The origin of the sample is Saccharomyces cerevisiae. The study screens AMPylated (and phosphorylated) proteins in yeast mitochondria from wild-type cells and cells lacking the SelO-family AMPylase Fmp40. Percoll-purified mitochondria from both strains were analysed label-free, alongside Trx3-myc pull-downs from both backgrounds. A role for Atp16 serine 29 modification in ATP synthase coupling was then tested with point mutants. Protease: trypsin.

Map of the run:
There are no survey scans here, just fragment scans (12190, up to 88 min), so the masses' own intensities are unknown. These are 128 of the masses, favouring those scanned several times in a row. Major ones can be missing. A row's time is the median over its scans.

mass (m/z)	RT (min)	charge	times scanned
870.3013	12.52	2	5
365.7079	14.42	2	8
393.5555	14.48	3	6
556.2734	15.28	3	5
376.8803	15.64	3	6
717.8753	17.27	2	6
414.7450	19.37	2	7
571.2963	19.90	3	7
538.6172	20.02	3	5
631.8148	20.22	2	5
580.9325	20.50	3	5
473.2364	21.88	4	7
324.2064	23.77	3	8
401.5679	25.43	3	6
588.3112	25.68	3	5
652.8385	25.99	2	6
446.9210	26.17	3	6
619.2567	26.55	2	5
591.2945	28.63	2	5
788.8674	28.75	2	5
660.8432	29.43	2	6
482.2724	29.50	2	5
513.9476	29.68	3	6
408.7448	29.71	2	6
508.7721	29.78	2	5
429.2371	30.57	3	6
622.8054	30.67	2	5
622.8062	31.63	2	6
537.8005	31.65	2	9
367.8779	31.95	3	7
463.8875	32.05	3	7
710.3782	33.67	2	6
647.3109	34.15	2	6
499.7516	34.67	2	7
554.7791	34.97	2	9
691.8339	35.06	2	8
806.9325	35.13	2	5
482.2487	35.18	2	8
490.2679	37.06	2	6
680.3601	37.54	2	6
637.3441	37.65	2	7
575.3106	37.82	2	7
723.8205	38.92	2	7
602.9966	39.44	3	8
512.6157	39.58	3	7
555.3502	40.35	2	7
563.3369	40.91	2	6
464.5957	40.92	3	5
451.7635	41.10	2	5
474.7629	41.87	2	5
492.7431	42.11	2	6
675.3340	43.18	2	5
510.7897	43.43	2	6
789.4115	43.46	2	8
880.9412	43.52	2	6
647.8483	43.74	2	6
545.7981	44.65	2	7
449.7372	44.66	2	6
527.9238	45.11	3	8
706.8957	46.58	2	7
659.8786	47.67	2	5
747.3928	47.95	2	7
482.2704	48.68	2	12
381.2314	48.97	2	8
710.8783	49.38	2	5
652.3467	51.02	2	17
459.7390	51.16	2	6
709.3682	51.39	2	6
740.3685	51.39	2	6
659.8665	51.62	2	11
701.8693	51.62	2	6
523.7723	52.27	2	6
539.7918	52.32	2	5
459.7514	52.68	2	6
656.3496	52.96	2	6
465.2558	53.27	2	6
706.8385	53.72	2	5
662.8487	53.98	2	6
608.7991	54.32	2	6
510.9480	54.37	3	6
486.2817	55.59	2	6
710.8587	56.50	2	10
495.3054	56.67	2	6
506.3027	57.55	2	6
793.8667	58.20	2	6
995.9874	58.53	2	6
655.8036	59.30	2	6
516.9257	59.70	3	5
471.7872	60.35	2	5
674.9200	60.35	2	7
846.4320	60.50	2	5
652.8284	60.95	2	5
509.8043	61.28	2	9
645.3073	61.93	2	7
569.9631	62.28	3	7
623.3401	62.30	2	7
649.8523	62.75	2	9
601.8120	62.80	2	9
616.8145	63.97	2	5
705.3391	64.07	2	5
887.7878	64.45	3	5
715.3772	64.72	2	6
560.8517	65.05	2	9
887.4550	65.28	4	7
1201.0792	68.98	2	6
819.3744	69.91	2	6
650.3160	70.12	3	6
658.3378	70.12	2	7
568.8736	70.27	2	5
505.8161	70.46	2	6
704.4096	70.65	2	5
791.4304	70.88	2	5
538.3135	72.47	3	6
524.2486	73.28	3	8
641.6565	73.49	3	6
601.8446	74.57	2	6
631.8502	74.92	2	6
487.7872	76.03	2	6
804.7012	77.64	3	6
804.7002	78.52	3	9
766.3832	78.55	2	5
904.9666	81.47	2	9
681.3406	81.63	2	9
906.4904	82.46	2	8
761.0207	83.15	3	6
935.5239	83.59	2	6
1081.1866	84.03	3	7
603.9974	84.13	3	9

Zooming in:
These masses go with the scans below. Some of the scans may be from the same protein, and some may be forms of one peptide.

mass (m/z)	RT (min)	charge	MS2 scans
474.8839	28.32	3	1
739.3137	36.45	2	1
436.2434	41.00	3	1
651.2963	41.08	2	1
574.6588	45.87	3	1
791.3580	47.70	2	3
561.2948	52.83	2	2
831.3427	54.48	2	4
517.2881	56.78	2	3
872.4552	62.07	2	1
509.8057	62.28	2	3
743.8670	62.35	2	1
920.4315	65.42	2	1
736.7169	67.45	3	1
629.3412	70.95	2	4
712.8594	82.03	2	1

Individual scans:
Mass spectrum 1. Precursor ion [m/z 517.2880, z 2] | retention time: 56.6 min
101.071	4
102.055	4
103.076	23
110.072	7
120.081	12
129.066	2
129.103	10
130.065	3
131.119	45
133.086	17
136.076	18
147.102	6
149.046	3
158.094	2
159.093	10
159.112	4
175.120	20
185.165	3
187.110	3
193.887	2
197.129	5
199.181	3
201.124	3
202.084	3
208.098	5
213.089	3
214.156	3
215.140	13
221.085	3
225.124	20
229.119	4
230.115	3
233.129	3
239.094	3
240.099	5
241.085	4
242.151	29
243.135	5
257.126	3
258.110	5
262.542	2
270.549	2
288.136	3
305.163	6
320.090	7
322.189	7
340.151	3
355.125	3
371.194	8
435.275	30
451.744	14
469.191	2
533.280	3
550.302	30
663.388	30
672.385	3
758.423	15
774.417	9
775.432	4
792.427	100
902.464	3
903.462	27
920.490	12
Assignment: LQEIDLFR [0.99]
Annotation:
  101.071 immonium Q
  102.055 immonium E
  120.081 immonium F
  158.094 y1-NH3
  175.120 y1
  201.124 int(ID-CO)
  214.156 a2
  215.140 int(EI-CO)
  225.124 b2-NH3
  229.119 int(ID)
  230.115 int(QE-CO)
  240.099 int(QE-H2O)
  242.151 b2
  243.135 int(EI)
  258.110 int(QE)
  305.163 y2-NH3
  322.189 y2
  371.194 b3
  435.275 y3
  451.744 y7-H2O++
  533.280 y4-NH3
  550.302 y4
  663.388 y5
  774.417 y6-H2O
  792.427 y6
  903.462 y7-NH3
  920.490 y7

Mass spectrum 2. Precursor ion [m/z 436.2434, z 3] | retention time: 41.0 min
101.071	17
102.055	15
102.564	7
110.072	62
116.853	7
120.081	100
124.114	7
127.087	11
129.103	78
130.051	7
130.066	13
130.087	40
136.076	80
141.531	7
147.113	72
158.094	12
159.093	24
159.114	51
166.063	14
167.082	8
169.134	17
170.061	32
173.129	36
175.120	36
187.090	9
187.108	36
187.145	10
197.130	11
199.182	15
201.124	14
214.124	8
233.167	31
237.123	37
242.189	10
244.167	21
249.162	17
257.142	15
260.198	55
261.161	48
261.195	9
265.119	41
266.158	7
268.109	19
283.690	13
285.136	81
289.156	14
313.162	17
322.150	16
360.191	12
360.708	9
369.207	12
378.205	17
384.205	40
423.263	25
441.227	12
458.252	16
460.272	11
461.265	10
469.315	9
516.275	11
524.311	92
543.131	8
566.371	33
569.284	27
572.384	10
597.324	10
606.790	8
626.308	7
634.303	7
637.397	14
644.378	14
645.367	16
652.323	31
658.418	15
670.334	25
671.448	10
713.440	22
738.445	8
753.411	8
Assignment: FHVGQTLTYLK [0.99]
Annotation:
  101.071 immonium Q
  110.072 immonium H
  120.081 immonium F
  129.103 y1-H2O
  130.087 y1-NH3
  136.076 immonium Y
  147.113 y1
  237.123 int(TY-CO)
  242.189 y2-H2O
  257.142 a2
  260.198 y2
  265.119 int(TY)
  285.136 b2
  360.191 int(LTY-H2O)
  378.205 int(LTY)
  384.205 b3
  423.263 y3
  441.227 b4
  524.311 y4
  569.284 b5
  637.397 y5
  652.323 b6-H2O
  670.334 b6
  738.445 y6

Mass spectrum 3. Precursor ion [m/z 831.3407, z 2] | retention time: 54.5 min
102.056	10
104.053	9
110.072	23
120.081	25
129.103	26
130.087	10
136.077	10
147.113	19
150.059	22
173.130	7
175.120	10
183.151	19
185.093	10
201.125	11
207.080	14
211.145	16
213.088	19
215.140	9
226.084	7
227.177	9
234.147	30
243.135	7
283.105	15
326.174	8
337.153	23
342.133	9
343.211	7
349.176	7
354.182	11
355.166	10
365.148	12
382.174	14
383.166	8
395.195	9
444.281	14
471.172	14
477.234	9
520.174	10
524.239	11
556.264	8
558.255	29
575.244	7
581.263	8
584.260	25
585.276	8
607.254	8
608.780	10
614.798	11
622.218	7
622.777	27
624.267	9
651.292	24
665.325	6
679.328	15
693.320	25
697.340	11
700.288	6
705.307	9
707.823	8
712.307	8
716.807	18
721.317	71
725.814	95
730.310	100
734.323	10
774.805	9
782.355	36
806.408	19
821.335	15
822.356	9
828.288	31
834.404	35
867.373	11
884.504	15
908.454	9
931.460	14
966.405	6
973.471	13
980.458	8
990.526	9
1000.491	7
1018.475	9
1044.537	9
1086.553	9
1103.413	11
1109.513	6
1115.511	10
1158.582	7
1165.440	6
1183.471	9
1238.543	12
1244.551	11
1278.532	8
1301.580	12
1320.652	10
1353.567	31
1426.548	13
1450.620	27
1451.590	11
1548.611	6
Assignment: IPDEELHPLS(ph)DEGM [0.98]
Annotation:
  102.056 immonium E
  104.053 immonium M
  110.072 immonium H
  150.059 y1
  183.151 a2
  185.093 int(PD-CO)
  207.080 y2
  211.145 b2
  213.088 int(PD)
  215.140 int(EL-CO)
  243.135 int(EL)
  326.174 b3
  342.133 int(PDE)
  471.172 int(PDEE)
  520.174 y5-H3PO4
  556.264 a5
  584.260 b5
  614.798 b11-H3PO4++
  622.218 int(PLS(ph)DE)
  679.328 b6-H2O
  697.340 b6
  707.823 b13-H3PO4++
  721.317 int(PDEELH)
  725.814 y13-H3PO4++
  730.310 y7-H3PO4
  774.805 y13++
  782.355 prec-H3PO4++
  806.408 a7
  828.288 y7
  834.404 b7
  867.373 y8-H3PO4
  931.460 b8
  980.458 y9-H3PO4
  1044.537 b9
  1109.513 y10-H3PO4
  1238.543 y11-H3PO4
  1353.567 y12-H3PO4
  1450.620 y13-H3PO4
  1548.611 y13

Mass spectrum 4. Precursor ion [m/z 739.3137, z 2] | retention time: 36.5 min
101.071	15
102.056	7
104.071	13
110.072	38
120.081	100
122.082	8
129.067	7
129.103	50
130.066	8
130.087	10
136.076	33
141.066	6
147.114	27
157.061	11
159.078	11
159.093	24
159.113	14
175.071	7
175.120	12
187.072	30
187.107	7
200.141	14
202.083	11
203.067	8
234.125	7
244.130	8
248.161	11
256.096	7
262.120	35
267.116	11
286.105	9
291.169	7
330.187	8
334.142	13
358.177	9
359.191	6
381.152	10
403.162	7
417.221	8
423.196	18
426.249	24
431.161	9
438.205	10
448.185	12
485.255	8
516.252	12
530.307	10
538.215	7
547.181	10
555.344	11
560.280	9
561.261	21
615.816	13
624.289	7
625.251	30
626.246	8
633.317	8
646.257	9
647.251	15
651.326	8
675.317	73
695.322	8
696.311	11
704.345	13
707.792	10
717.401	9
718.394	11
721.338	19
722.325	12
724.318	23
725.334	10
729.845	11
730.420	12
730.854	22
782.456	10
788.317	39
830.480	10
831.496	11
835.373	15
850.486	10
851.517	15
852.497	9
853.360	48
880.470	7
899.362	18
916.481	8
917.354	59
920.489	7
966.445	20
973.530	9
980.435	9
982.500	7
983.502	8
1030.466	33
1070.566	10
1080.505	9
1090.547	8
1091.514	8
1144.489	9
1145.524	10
Assignment: GEFNIEYSDM(ox)EK [0.99]
Annotation:
  102.056 immonium E
  120.081 immonium F
  129.103 y1-H2O
  130.087 y1-NH3
  136.076 immonium Y
  147.114 y1
  159.078 a2
  187.072 b2
  334.142 b3
  359.191 y3-CH4SO
  423.196 y3
  431.161 b4-NH3
  448.185 b4
  538.215 y4
  561.261 b5
  625.251 y5
  724.318 y6-CH4SO
  788.317 y6
  835.373 b7-H2O
  853.360 y7-CH4SO
  899.362 y7-H2O
  917.354 y7
  966.445 y8-CH4SO
  1144.489 y9

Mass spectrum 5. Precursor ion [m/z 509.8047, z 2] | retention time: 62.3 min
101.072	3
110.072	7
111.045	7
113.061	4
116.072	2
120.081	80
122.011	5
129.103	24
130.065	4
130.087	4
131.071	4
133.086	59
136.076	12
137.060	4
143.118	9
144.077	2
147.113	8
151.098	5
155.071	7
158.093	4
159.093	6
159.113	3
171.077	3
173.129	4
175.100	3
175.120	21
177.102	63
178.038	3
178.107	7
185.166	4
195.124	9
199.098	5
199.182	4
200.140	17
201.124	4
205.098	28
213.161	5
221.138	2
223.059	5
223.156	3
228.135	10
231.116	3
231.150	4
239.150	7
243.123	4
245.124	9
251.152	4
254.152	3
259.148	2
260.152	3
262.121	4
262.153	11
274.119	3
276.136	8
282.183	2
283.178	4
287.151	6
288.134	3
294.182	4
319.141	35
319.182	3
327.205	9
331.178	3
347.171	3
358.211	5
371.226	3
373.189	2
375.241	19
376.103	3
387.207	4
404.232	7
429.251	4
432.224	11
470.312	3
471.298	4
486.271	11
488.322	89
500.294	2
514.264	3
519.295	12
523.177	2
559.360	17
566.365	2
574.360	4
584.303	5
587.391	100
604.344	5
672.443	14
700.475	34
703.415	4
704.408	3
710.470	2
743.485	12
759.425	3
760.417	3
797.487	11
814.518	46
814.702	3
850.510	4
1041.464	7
Assignment: GFNLVLISR [0.99]
Annotation:
  120.081 immonium F
  158.093 y1-NH3
  173.129 int(IS-CO)
  175.120 y1
  177.102 a2
  178.107 a2 M+1
  185.166 int(LV-CO)
  200.140 int(NL-CO)
  201.124 int(IS)
  205.098 b2
  213.161 int(LV)
  228.135 int(NL)
  245.124 y2-NH3
  262.121 int(FN)
  262.153 y2
  319.141 b3
  327.205 int(NLV)
  358.211 y3-NH3
  375.241 y3
  404.232 a4
  432.224 b4
  470.312 y4-H2O
  471.298 y4-NH3
  488.322 y4
  514.264 b5-NH3
  587.391 y5
  700.475 y6
  797.487 y7-NH3
  814.518 y7
Further peaks fit a co-eluting peptide: GAFAIGTLIR/2 at m/z 509.80, with b3 276.136, b4 347.171, y5 559.360, y6 672.443, y7 743.485

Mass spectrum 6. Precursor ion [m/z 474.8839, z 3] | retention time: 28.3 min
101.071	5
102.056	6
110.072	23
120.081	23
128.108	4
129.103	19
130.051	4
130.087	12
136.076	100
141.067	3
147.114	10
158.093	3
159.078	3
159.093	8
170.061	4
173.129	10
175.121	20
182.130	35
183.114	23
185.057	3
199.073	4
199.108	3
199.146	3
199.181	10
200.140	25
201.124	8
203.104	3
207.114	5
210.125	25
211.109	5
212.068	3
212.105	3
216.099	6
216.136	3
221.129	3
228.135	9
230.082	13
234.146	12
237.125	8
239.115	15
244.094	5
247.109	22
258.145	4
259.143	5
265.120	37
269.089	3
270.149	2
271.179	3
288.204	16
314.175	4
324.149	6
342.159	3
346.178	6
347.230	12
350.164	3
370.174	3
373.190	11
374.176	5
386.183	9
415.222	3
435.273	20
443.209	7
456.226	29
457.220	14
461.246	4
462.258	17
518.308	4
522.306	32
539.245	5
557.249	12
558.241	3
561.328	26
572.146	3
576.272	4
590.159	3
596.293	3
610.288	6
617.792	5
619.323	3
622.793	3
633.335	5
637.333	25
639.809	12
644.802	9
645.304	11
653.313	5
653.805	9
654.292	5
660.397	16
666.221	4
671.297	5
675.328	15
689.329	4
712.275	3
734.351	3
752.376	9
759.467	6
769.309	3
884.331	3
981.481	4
Assignment: HTFGNNDDSFIR [0.99]
Annotation:
  110.072 immonium H
  120.081 immonium F
  158.093 y1-NH3
  175.121 y1
  239.115 b2
  271.179 y2-NH3
  288.204 y2
  386.183 b3
  435.273 y3
  443.209 b4
  522.306 y4
  557.249 b5
  619.323 y5-H2O
  637.333 y5
  671.297 b6
  734.351 y6-H2O

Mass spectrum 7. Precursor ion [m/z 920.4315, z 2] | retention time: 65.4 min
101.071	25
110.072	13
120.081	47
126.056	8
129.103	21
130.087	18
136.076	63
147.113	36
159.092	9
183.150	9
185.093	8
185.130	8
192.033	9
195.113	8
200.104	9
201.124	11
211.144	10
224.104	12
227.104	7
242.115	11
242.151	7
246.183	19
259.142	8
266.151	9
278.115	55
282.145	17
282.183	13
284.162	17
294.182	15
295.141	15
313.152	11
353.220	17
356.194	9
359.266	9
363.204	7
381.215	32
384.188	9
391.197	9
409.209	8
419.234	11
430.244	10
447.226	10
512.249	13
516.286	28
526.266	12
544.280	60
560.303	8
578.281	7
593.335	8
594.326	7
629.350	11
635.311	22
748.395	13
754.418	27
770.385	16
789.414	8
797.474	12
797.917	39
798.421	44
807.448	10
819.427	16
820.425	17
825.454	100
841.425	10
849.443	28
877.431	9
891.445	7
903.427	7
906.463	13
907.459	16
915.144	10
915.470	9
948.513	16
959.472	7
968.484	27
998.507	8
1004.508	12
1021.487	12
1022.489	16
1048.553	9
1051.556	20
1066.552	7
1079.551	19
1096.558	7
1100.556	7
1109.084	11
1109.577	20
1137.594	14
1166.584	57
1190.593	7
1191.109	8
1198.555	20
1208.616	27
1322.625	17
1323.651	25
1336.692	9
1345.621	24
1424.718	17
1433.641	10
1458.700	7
Assignment: YNIQNWDSPEALDFK [0.99]
Annotation:
  101.071 immonium Q
  120.081 immonium F
  129.103 y1-H2O
  130.087 y1-NH3
  136.076 immonium Y
  147.113 y1
  159.092 immonium W
  278.115 b2
  294.182 y2
  363.204 a3
  391.197 b3
  409.209 y3
  593.335 y5
  819.427 y7
  906.463 y8
  1021.487 y9

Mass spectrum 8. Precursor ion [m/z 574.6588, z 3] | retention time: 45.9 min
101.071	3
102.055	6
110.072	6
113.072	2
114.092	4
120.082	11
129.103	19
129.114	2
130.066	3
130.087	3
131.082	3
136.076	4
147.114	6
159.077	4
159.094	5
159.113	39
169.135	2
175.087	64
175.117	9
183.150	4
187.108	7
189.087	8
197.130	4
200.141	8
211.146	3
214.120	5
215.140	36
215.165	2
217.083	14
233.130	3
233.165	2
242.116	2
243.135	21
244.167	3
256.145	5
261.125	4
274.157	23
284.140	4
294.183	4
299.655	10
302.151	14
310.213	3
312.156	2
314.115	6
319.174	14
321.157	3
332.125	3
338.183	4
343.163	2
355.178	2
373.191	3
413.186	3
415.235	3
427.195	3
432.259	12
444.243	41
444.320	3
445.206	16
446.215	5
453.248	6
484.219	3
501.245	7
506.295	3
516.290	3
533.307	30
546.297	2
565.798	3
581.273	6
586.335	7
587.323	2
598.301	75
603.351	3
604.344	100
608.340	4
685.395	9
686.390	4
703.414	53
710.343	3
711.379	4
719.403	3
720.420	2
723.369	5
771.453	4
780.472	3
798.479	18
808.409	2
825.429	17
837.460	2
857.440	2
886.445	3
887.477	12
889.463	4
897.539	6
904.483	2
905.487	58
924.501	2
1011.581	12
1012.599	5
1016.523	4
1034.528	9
Assignment: GTTTKPVLVNIPYYR [0.99]
Annotation:
  129.114 immonium R
  131.082 a2
  136.076 immonium Y
  159.077 b2
  175.117 y1
  242.116 b3-H2O
  299.655 y4++
  310.213 int(PVL)
  321.157 y2-NH3
  338.183 y2
  343.163 b4-H2O
  484.219 y3-NH3
  501.245 y3
  506.295 b10++
  581.273 y4-NH3
  598.301 y4
  685.395 b7
  711.379 y5
  780.472 b8-H2O
  798.479 b8
  808.409 y6-NH3
  825.429 y6
  897.539 b9
  924.501 y7
  1011.581 b10

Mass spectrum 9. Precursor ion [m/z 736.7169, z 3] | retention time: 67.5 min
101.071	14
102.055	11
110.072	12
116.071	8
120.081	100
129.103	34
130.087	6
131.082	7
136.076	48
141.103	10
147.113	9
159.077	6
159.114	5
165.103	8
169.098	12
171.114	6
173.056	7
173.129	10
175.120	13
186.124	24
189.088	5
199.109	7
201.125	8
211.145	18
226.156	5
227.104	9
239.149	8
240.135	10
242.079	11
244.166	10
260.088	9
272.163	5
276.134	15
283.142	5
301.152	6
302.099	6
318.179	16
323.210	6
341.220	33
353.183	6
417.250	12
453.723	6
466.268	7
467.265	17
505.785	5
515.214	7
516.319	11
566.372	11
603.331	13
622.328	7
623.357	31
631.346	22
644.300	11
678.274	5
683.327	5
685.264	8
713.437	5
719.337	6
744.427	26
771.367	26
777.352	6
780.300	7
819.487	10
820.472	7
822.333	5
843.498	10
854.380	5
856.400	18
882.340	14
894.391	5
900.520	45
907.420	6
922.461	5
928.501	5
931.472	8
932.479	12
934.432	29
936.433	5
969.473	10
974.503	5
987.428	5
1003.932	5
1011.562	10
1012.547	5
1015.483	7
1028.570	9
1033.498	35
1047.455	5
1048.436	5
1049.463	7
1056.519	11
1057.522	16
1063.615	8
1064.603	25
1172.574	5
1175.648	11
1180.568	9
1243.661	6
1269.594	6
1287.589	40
Assignment: KQPTSNDYVFQGVIDVVNGK [0.99]
Annotation:
  101.071 immonium Q
  120.081 immonium F
  129.103 y1-H2O
  130.087 y1-NH3
  136.076 immonium Y
  147.113 y1
  169.098 b3-NH3++
  186.124 y2-H2O
  239.149 b2-H2O
  240.135 b2-NH3
  301.152 y3-NH3
  318.179 y3
  417.250 y4
  505.785 y10-H2O++
  515.214 int(PTSND)
  516.319 y5
  631.346 y6
  678.274 int(PTSNDY)
  683.327 b12++
  744.427 y7
  771.367 b7
  843.498 y8
  900.520 y9
  934.432 b8
  1011.562 y10-NH3
  1015.483 b9-H2O
  1028.570 y10
  1033.498 b9
  1175.648 y11
  1180.568 b10

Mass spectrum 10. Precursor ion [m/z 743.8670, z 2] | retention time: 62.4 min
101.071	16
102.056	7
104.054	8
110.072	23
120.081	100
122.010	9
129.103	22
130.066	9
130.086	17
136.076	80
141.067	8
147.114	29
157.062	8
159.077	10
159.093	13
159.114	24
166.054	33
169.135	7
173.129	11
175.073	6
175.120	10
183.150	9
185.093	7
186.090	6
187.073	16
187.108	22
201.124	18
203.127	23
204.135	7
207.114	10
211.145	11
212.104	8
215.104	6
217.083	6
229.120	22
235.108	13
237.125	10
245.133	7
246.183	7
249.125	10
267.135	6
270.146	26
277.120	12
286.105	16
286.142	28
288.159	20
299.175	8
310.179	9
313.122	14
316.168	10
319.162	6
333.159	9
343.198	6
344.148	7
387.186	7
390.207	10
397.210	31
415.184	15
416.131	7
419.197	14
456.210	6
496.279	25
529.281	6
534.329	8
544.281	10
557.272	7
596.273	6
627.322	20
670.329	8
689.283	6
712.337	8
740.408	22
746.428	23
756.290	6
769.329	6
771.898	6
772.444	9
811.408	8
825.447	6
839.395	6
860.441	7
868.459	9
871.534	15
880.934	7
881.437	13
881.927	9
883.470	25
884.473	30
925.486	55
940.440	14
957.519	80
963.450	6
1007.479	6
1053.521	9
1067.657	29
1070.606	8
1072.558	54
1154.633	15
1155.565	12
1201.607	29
Assignment: ADVEFGQLMVSYK [0.99]
Annotation:
  101.071 immonium Q
  102.056 immonium E
  104.054 immonium M
  120.081 immonium F
  129.103 y1-H2O
  130.086 y1-NH3
  136.076 immonium Y
  147.114 y1
  159.077 a2
  187.073 b2
  286.142 b3
  299.175 int(GQL)
  310.179 y2
  333.159 int(FGQ)
  344.148 int(DVE)
  397.210 y3
  415.184 b4
  496.279 y4
  627.322 y5
  740.408 y6
  868.459 y7
  925.486 y8
  1072.558 y9
  1201.607 y10

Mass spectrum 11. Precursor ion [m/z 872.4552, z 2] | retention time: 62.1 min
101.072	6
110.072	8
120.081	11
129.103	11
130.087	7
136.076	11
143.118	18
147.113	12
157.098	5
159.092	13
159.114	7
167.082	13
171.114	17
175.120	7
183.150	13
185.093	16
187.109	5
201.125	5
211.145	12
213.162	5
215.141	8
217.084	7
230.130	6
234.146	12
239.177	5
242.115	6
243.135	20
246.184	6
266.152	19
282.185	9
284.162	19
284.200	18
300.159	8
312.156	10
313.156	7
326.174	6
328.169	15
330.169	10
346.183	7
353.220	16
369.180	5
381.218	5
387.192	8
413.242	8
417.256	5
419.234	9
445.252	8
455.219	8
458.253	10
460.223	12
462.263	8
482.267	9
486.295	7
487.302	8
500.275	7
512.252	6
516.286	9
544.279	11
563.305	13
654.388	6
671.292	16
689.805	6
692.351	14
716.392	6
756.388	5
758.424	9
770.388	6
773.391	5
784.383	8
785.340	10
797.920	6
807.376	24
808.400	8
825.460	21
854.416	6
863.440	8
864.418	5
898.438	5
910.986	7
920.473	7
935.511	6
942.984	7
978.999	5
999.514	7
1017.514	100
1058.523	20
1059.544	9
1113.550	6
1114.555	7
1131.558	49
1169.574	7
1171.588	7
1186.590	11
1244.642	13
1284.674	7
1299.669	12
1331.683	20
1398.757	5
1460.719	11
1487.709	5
Assignment: GIIESLNPIDETDLSK [0.99]
Annotation:
  129.103 y1-H2O
  130.087 y1-NH3
  143.118 a2
  147.113 y1
  171.114 b2
  234.146 y2
  284.200 b3
  312.156 int(IES-H2O)
  326.174 int(PID)
  330.169 int(IES)
  413.242 b4
  455.219 int(PIDE)
  462.263 y4
  482.267 b5-H2O
  500.275 b5
  563.305 y5
  671.292 int(PIDETD)
  692.351 y6
  807.376 y7
  999.514 y9-H2O
  1017.514 y9
  1113.550 y10-H2O
  1114.555 y10-H2O M+1
  1131.558 y10
  1244.642 y11
  1331.683 y12
  1460.719 y13

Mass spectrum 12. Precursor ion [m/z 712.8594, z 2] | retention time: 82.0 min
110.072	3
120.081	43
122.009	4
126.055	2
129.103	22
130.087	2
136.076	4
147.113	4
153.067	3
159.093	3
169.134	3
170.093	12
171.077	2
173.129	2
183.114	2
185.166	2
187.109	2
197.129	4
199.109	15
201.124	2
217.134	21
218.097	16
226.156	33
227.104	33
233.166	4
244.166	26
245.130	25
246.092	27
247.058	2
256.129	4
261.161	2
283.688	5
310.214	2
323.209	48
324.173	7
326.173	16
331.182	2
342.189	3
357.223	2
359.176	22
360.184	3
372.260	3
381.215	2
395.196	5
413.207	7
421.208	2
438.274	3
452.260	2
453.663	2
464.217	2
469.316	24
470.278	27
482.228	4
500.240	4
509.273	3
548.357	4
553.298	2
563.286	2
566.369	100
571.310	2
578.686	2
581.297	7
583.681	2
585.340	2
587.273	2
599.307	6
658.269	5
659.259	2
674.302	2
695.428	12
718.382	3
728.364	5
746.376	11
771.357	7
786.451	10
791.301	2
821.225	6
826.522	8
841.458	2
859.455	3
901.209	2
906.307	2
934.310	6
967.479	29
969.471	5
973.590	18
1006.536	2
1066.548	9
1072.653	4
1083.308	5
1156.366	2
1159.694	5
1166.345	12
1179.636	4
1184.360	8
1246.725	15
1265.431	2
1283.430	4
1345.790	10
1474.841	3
Assignment: NMIVPVLC(mmts)GASFK [0.99]
Annotation:
  120.081 immonium F
  129.103 y1-H2O
  130.087 y1-NH3
  147.113 y1
  218.097 a2
  246.092 b2
  331.182 a3
  359.176 b3
  381.215 y3
  509.273 y5
  658.269 y6
  771.357 y7
  967.479 y9
  1066.548 y10
  1179.636 y11

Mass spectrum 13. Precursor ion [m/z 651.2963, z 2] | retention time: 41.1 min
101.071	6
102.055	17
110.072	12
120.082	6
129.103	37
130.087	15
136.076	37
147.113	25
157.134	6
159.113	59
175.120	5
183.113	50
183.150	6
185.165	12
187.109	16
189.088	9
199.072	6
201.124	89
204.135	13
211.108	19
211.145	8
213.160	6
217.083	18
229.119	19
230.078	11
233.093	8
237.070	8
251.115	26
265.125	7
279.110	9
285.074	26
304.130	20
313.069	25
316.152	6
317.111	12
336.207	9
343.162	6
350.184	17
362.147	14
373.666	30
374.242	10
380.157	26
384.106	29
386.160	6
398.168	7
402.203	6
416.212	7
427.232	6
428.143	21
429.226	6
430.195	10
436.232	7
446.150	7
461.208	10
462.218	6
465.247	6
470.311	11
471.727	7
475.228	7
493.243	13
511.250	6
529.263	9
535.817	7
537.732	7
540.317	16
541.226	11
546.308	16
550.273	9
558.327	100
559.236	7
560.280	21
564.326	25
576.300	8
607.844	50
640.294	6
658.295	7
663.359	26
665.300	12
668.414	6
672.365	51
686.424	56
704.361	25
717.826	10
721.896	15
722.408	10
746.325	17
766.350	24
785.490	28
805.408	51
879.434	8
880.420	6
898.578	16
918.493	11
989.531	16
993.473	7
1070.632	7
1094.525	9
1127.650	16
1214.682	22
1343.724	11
Assignment: YC(mmts)AITGASDGIGK [0.99]
Annotation:
  129.103 y1-H2O
  130.087 y1-NH3
  136.076 immonium Y
  147.113 y1
  187.109 y2-NH3
  204.135 y2
  285.074 a2
  313.069 b2
  374.242 y4
  384.106 b3
  576.300 y6
  704.361 y8
  805.408 y9
  918.493 y10
  989.531 y11

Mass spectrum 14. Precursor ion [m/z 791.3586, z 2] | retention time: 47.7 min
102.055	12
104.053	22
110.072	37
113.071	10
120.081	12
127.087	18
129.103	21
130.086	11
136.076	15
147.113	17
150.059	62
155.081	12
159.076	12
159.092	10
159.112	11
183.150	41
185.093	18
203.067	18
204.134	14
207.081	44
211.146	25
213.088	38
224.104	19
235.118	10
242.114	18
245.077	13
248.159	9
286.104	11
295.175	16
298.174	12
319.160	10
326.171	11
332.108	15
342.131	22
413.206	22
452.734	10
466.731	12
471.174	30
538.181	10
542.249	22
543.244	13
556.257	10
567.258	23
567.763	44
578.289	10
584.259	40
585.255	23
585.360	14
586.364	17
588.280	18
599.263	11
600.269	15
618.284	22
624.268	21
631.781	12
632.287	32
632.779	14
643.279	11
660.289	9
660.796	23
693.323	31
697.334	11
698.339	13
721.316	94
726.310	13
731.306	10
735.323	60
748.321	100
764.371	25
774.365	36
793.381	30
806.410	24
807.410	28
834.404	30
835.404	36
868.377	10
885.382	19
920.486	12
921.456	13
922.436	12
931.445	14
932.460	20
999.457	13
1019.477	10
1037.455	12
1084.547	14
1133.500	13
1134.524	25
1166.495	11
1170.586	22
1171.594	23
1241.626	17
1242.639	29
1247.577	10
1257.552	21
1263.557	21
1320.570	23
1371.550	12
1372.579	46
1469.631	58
Relative to scan 3, the neutral mass is about 79.96 Da lighter. The peaks in common include scan 3's b2, b3, b5, b6, b7, b8, y1 and y2. Moved by the same mass: scan 3's y7 to 748.321.
Assignment: IPDEELHPLSDEGM [0.99]
Annotation:
  102.055 immonium E
  104.053 immonium M
  110.072 immonium H
  150.059 y1
  183.150 a2
  207.081 y2
  211.146 b2
  298.174 a3
  326.171 b3
  332.108 int(SDE)
  342.131 int(PDE)
  413.206 int(PLSD)
  471.174 int(PDEE)
  538.181 y5
  542.249 int(PLSDE)
  584.259 b5
  697.334 b6
  721.316 int(PDEELH)
  748.321 y7
  806.410 a7
  834.404 b7
  885.382 y8
  931.445 b8

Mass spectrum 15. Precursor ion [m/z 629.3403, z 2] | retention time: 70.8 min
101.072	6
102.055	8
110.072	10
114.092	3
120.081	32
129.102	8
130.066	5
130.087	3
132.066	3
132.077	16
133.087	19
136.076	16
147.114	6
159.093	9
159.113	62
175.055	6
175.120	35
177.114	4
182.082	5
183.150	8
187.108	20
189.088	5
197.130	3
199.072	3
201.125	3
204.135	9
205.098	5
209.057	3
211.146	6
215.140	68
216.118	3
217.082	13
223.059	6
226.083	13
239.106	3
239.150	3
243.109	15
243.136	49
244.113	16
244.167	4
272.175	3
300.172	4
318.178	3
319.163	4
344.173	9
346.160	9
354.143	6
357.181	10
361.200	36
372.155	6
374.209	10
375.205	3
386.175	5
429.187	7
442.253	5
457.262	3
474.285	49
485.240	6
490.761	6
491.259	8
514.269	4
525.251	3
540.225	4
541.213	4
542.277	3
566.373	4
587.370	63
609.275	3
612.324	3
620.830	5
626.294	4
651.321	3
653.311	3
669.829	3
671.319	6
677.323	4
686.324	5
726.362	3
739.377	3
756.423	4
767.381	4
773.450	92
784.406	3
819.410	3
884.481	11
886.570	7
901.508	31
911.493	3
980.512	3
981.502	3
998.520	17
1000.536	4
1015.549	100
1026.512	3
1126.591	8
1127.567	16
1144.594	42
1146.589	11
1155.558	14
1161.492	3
Assignment: IENQWLLWR [0.99]
Annotation:
  101.072 immonium Q
  102.055 immonium E
  159.093 immonium W
  175.120 y1
  215.140 a2
  243.109 int(NQ)
  243.136 b2
  272.175 int(WL-CO)
  300.172 int(WL)
  344.173 y2-NH3
  354.143 int(ENQ-H2O)
  357.181 b3
  361.200 y2
  372.155 int(ENQ)
  429.187 int(NQW)
  457.262 y3-NH3
  474.285 y3
  485.240 b4
  542.277 int(NQWL)
  587.370 y4
  620.830 prec-NH3++
  653.311 b5-H2O
  671.319 b5
  756.423 y5-NH3
  767.381 b6-NH3
  773.450 y5
  784.406 b6
  884.481 y6-NH3
  901.508 y6
  998.520 y7-NH3
  1015.549 y7
  1126.591 y8-H2O
  1127.567 y8-NH3
  1144.594 y8

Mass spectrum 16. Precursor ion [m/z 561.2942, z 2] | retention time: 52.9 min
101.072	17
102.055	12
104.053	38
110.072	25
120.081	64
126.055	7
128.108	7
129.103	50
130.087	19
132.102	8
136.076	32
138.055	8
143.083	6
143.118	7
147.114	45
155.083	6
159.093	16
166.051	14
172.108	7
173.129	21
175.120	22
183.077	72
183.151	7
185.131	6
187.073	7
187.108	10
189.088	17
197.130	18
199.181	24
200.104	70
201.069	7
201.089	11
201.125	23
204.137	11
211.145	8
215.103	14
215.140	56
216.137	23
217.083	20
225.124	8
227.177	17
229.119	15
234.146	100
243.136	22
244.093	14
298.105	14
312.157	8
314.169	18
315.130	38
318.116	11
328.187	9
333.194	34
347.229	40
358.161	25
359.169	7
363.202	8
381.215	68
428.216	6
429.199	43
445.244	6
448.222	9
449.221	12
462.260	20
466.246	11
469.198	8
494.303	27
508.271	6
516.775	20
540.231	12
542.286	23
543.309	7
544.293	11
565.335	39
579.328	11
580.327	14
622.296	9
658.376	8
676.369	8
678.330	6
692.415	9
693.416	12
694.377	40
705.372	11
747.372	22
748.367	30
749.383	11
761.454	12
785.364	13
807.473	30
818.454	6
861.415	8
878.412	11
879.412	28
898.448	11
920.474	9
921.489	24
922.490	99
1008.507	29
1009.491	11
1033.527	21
Assignment: AQDLEAIFSK [0.99]
Annotation:
  101.072 immonium Q
  102.055 immonium E
  120.081 immonium F
  129.103 y1-H2O
  130.087 y1-NH3
  147.114 y1
  172.108 a2
  183.077 b2-NH3
  185.131 int(AI)
  200.104 b2
  201.089 int(EA)
  201.125 int(DL-CO)
  215.140 int(LE-CO)
  216.137 y2-H2O
  225.124 int(LE-H2O)
  229.119 int(DL)
  234.146 y2
  243.136 int(LE)
  244.093 int(QD)
  298.105 b3-NH3
  315.130 b3
  358.161 int(DLE)
  363.202 y3-H2O
  381.215 y3
  428.216 b4
  429.199 int(DLEA)
  494.303 y4
  516.775 y9-H2O++
  540.231 b5-NH3
  565.335 y5
  676.369 y6-H2O
  694.377 y6
  807.473 y7
  922.490 y8
  1033.527 y9-NH3

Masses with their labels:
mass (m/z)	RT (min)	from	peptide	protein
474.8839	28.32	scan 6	HTFGNNDDSFIR	UBX3
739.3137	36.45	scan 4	GEFNIEYSDM(ox)EK	MEF2
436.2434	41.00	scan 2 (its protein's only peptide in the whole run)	FHVGQTLTYLK	DIE2 (rests on one peptide)
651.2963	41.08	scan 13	YC(mmts)AITGASDGIGK	IFA38
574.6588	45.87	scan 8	GTTTKPVLVNIPYYR	MEF2
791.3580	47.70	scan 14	IPDEELHPLSDEGM	DPP1
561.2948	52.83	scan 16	AQDLEAIFSK	UBX3
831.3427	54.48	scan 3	IPDEELHPLS(ph)DEGM	DPP1
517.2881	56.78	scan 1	LQEIDLFR	AIM39
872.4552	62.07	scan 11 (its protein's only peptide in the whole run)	GIIESLNPIDETDLSK	PEX4 (rests on one peptide)
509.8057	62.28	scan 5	GFNLVLISR	IFA38 (or a close relative)
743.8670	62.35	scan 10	ADVEFGQLMVSYK	MEF2
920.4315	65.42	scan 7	YNIQNWDSPEALDFK	NRK1
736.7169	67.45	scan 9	KQPTSNDYVFQGVIDVVNGK	MEF2
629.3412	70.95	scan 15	IENQWLLWR	UBX3
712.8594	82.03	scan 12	NMIVPVLC(mmts)GASFK	MEF2

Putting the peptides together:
- Scans 4, 8, 9, 10 and 12: 5 peptides of Ribosome-releasing factor 2, mitochondrial (MEF2, P39677). These scans cover residues 188-222, 296-308, 537-549 and 795-806 of its 819 residues.
- Scans 5 and 13: 2 peptides of Very-long-chain 3-oxoacyl-CoA reductase (IFA38, P38286). These scans cover residues 64-76 and 86-94 of its 347 residues. 1 of the peptides could also come from a close relative.
- Scans 6, 15 and 16: 3 peptides of UBX domain-containing protein 3 (UBX3, Q12229). These scans cover residues 6-17, 270-279 and 338-346 of its 455 residues.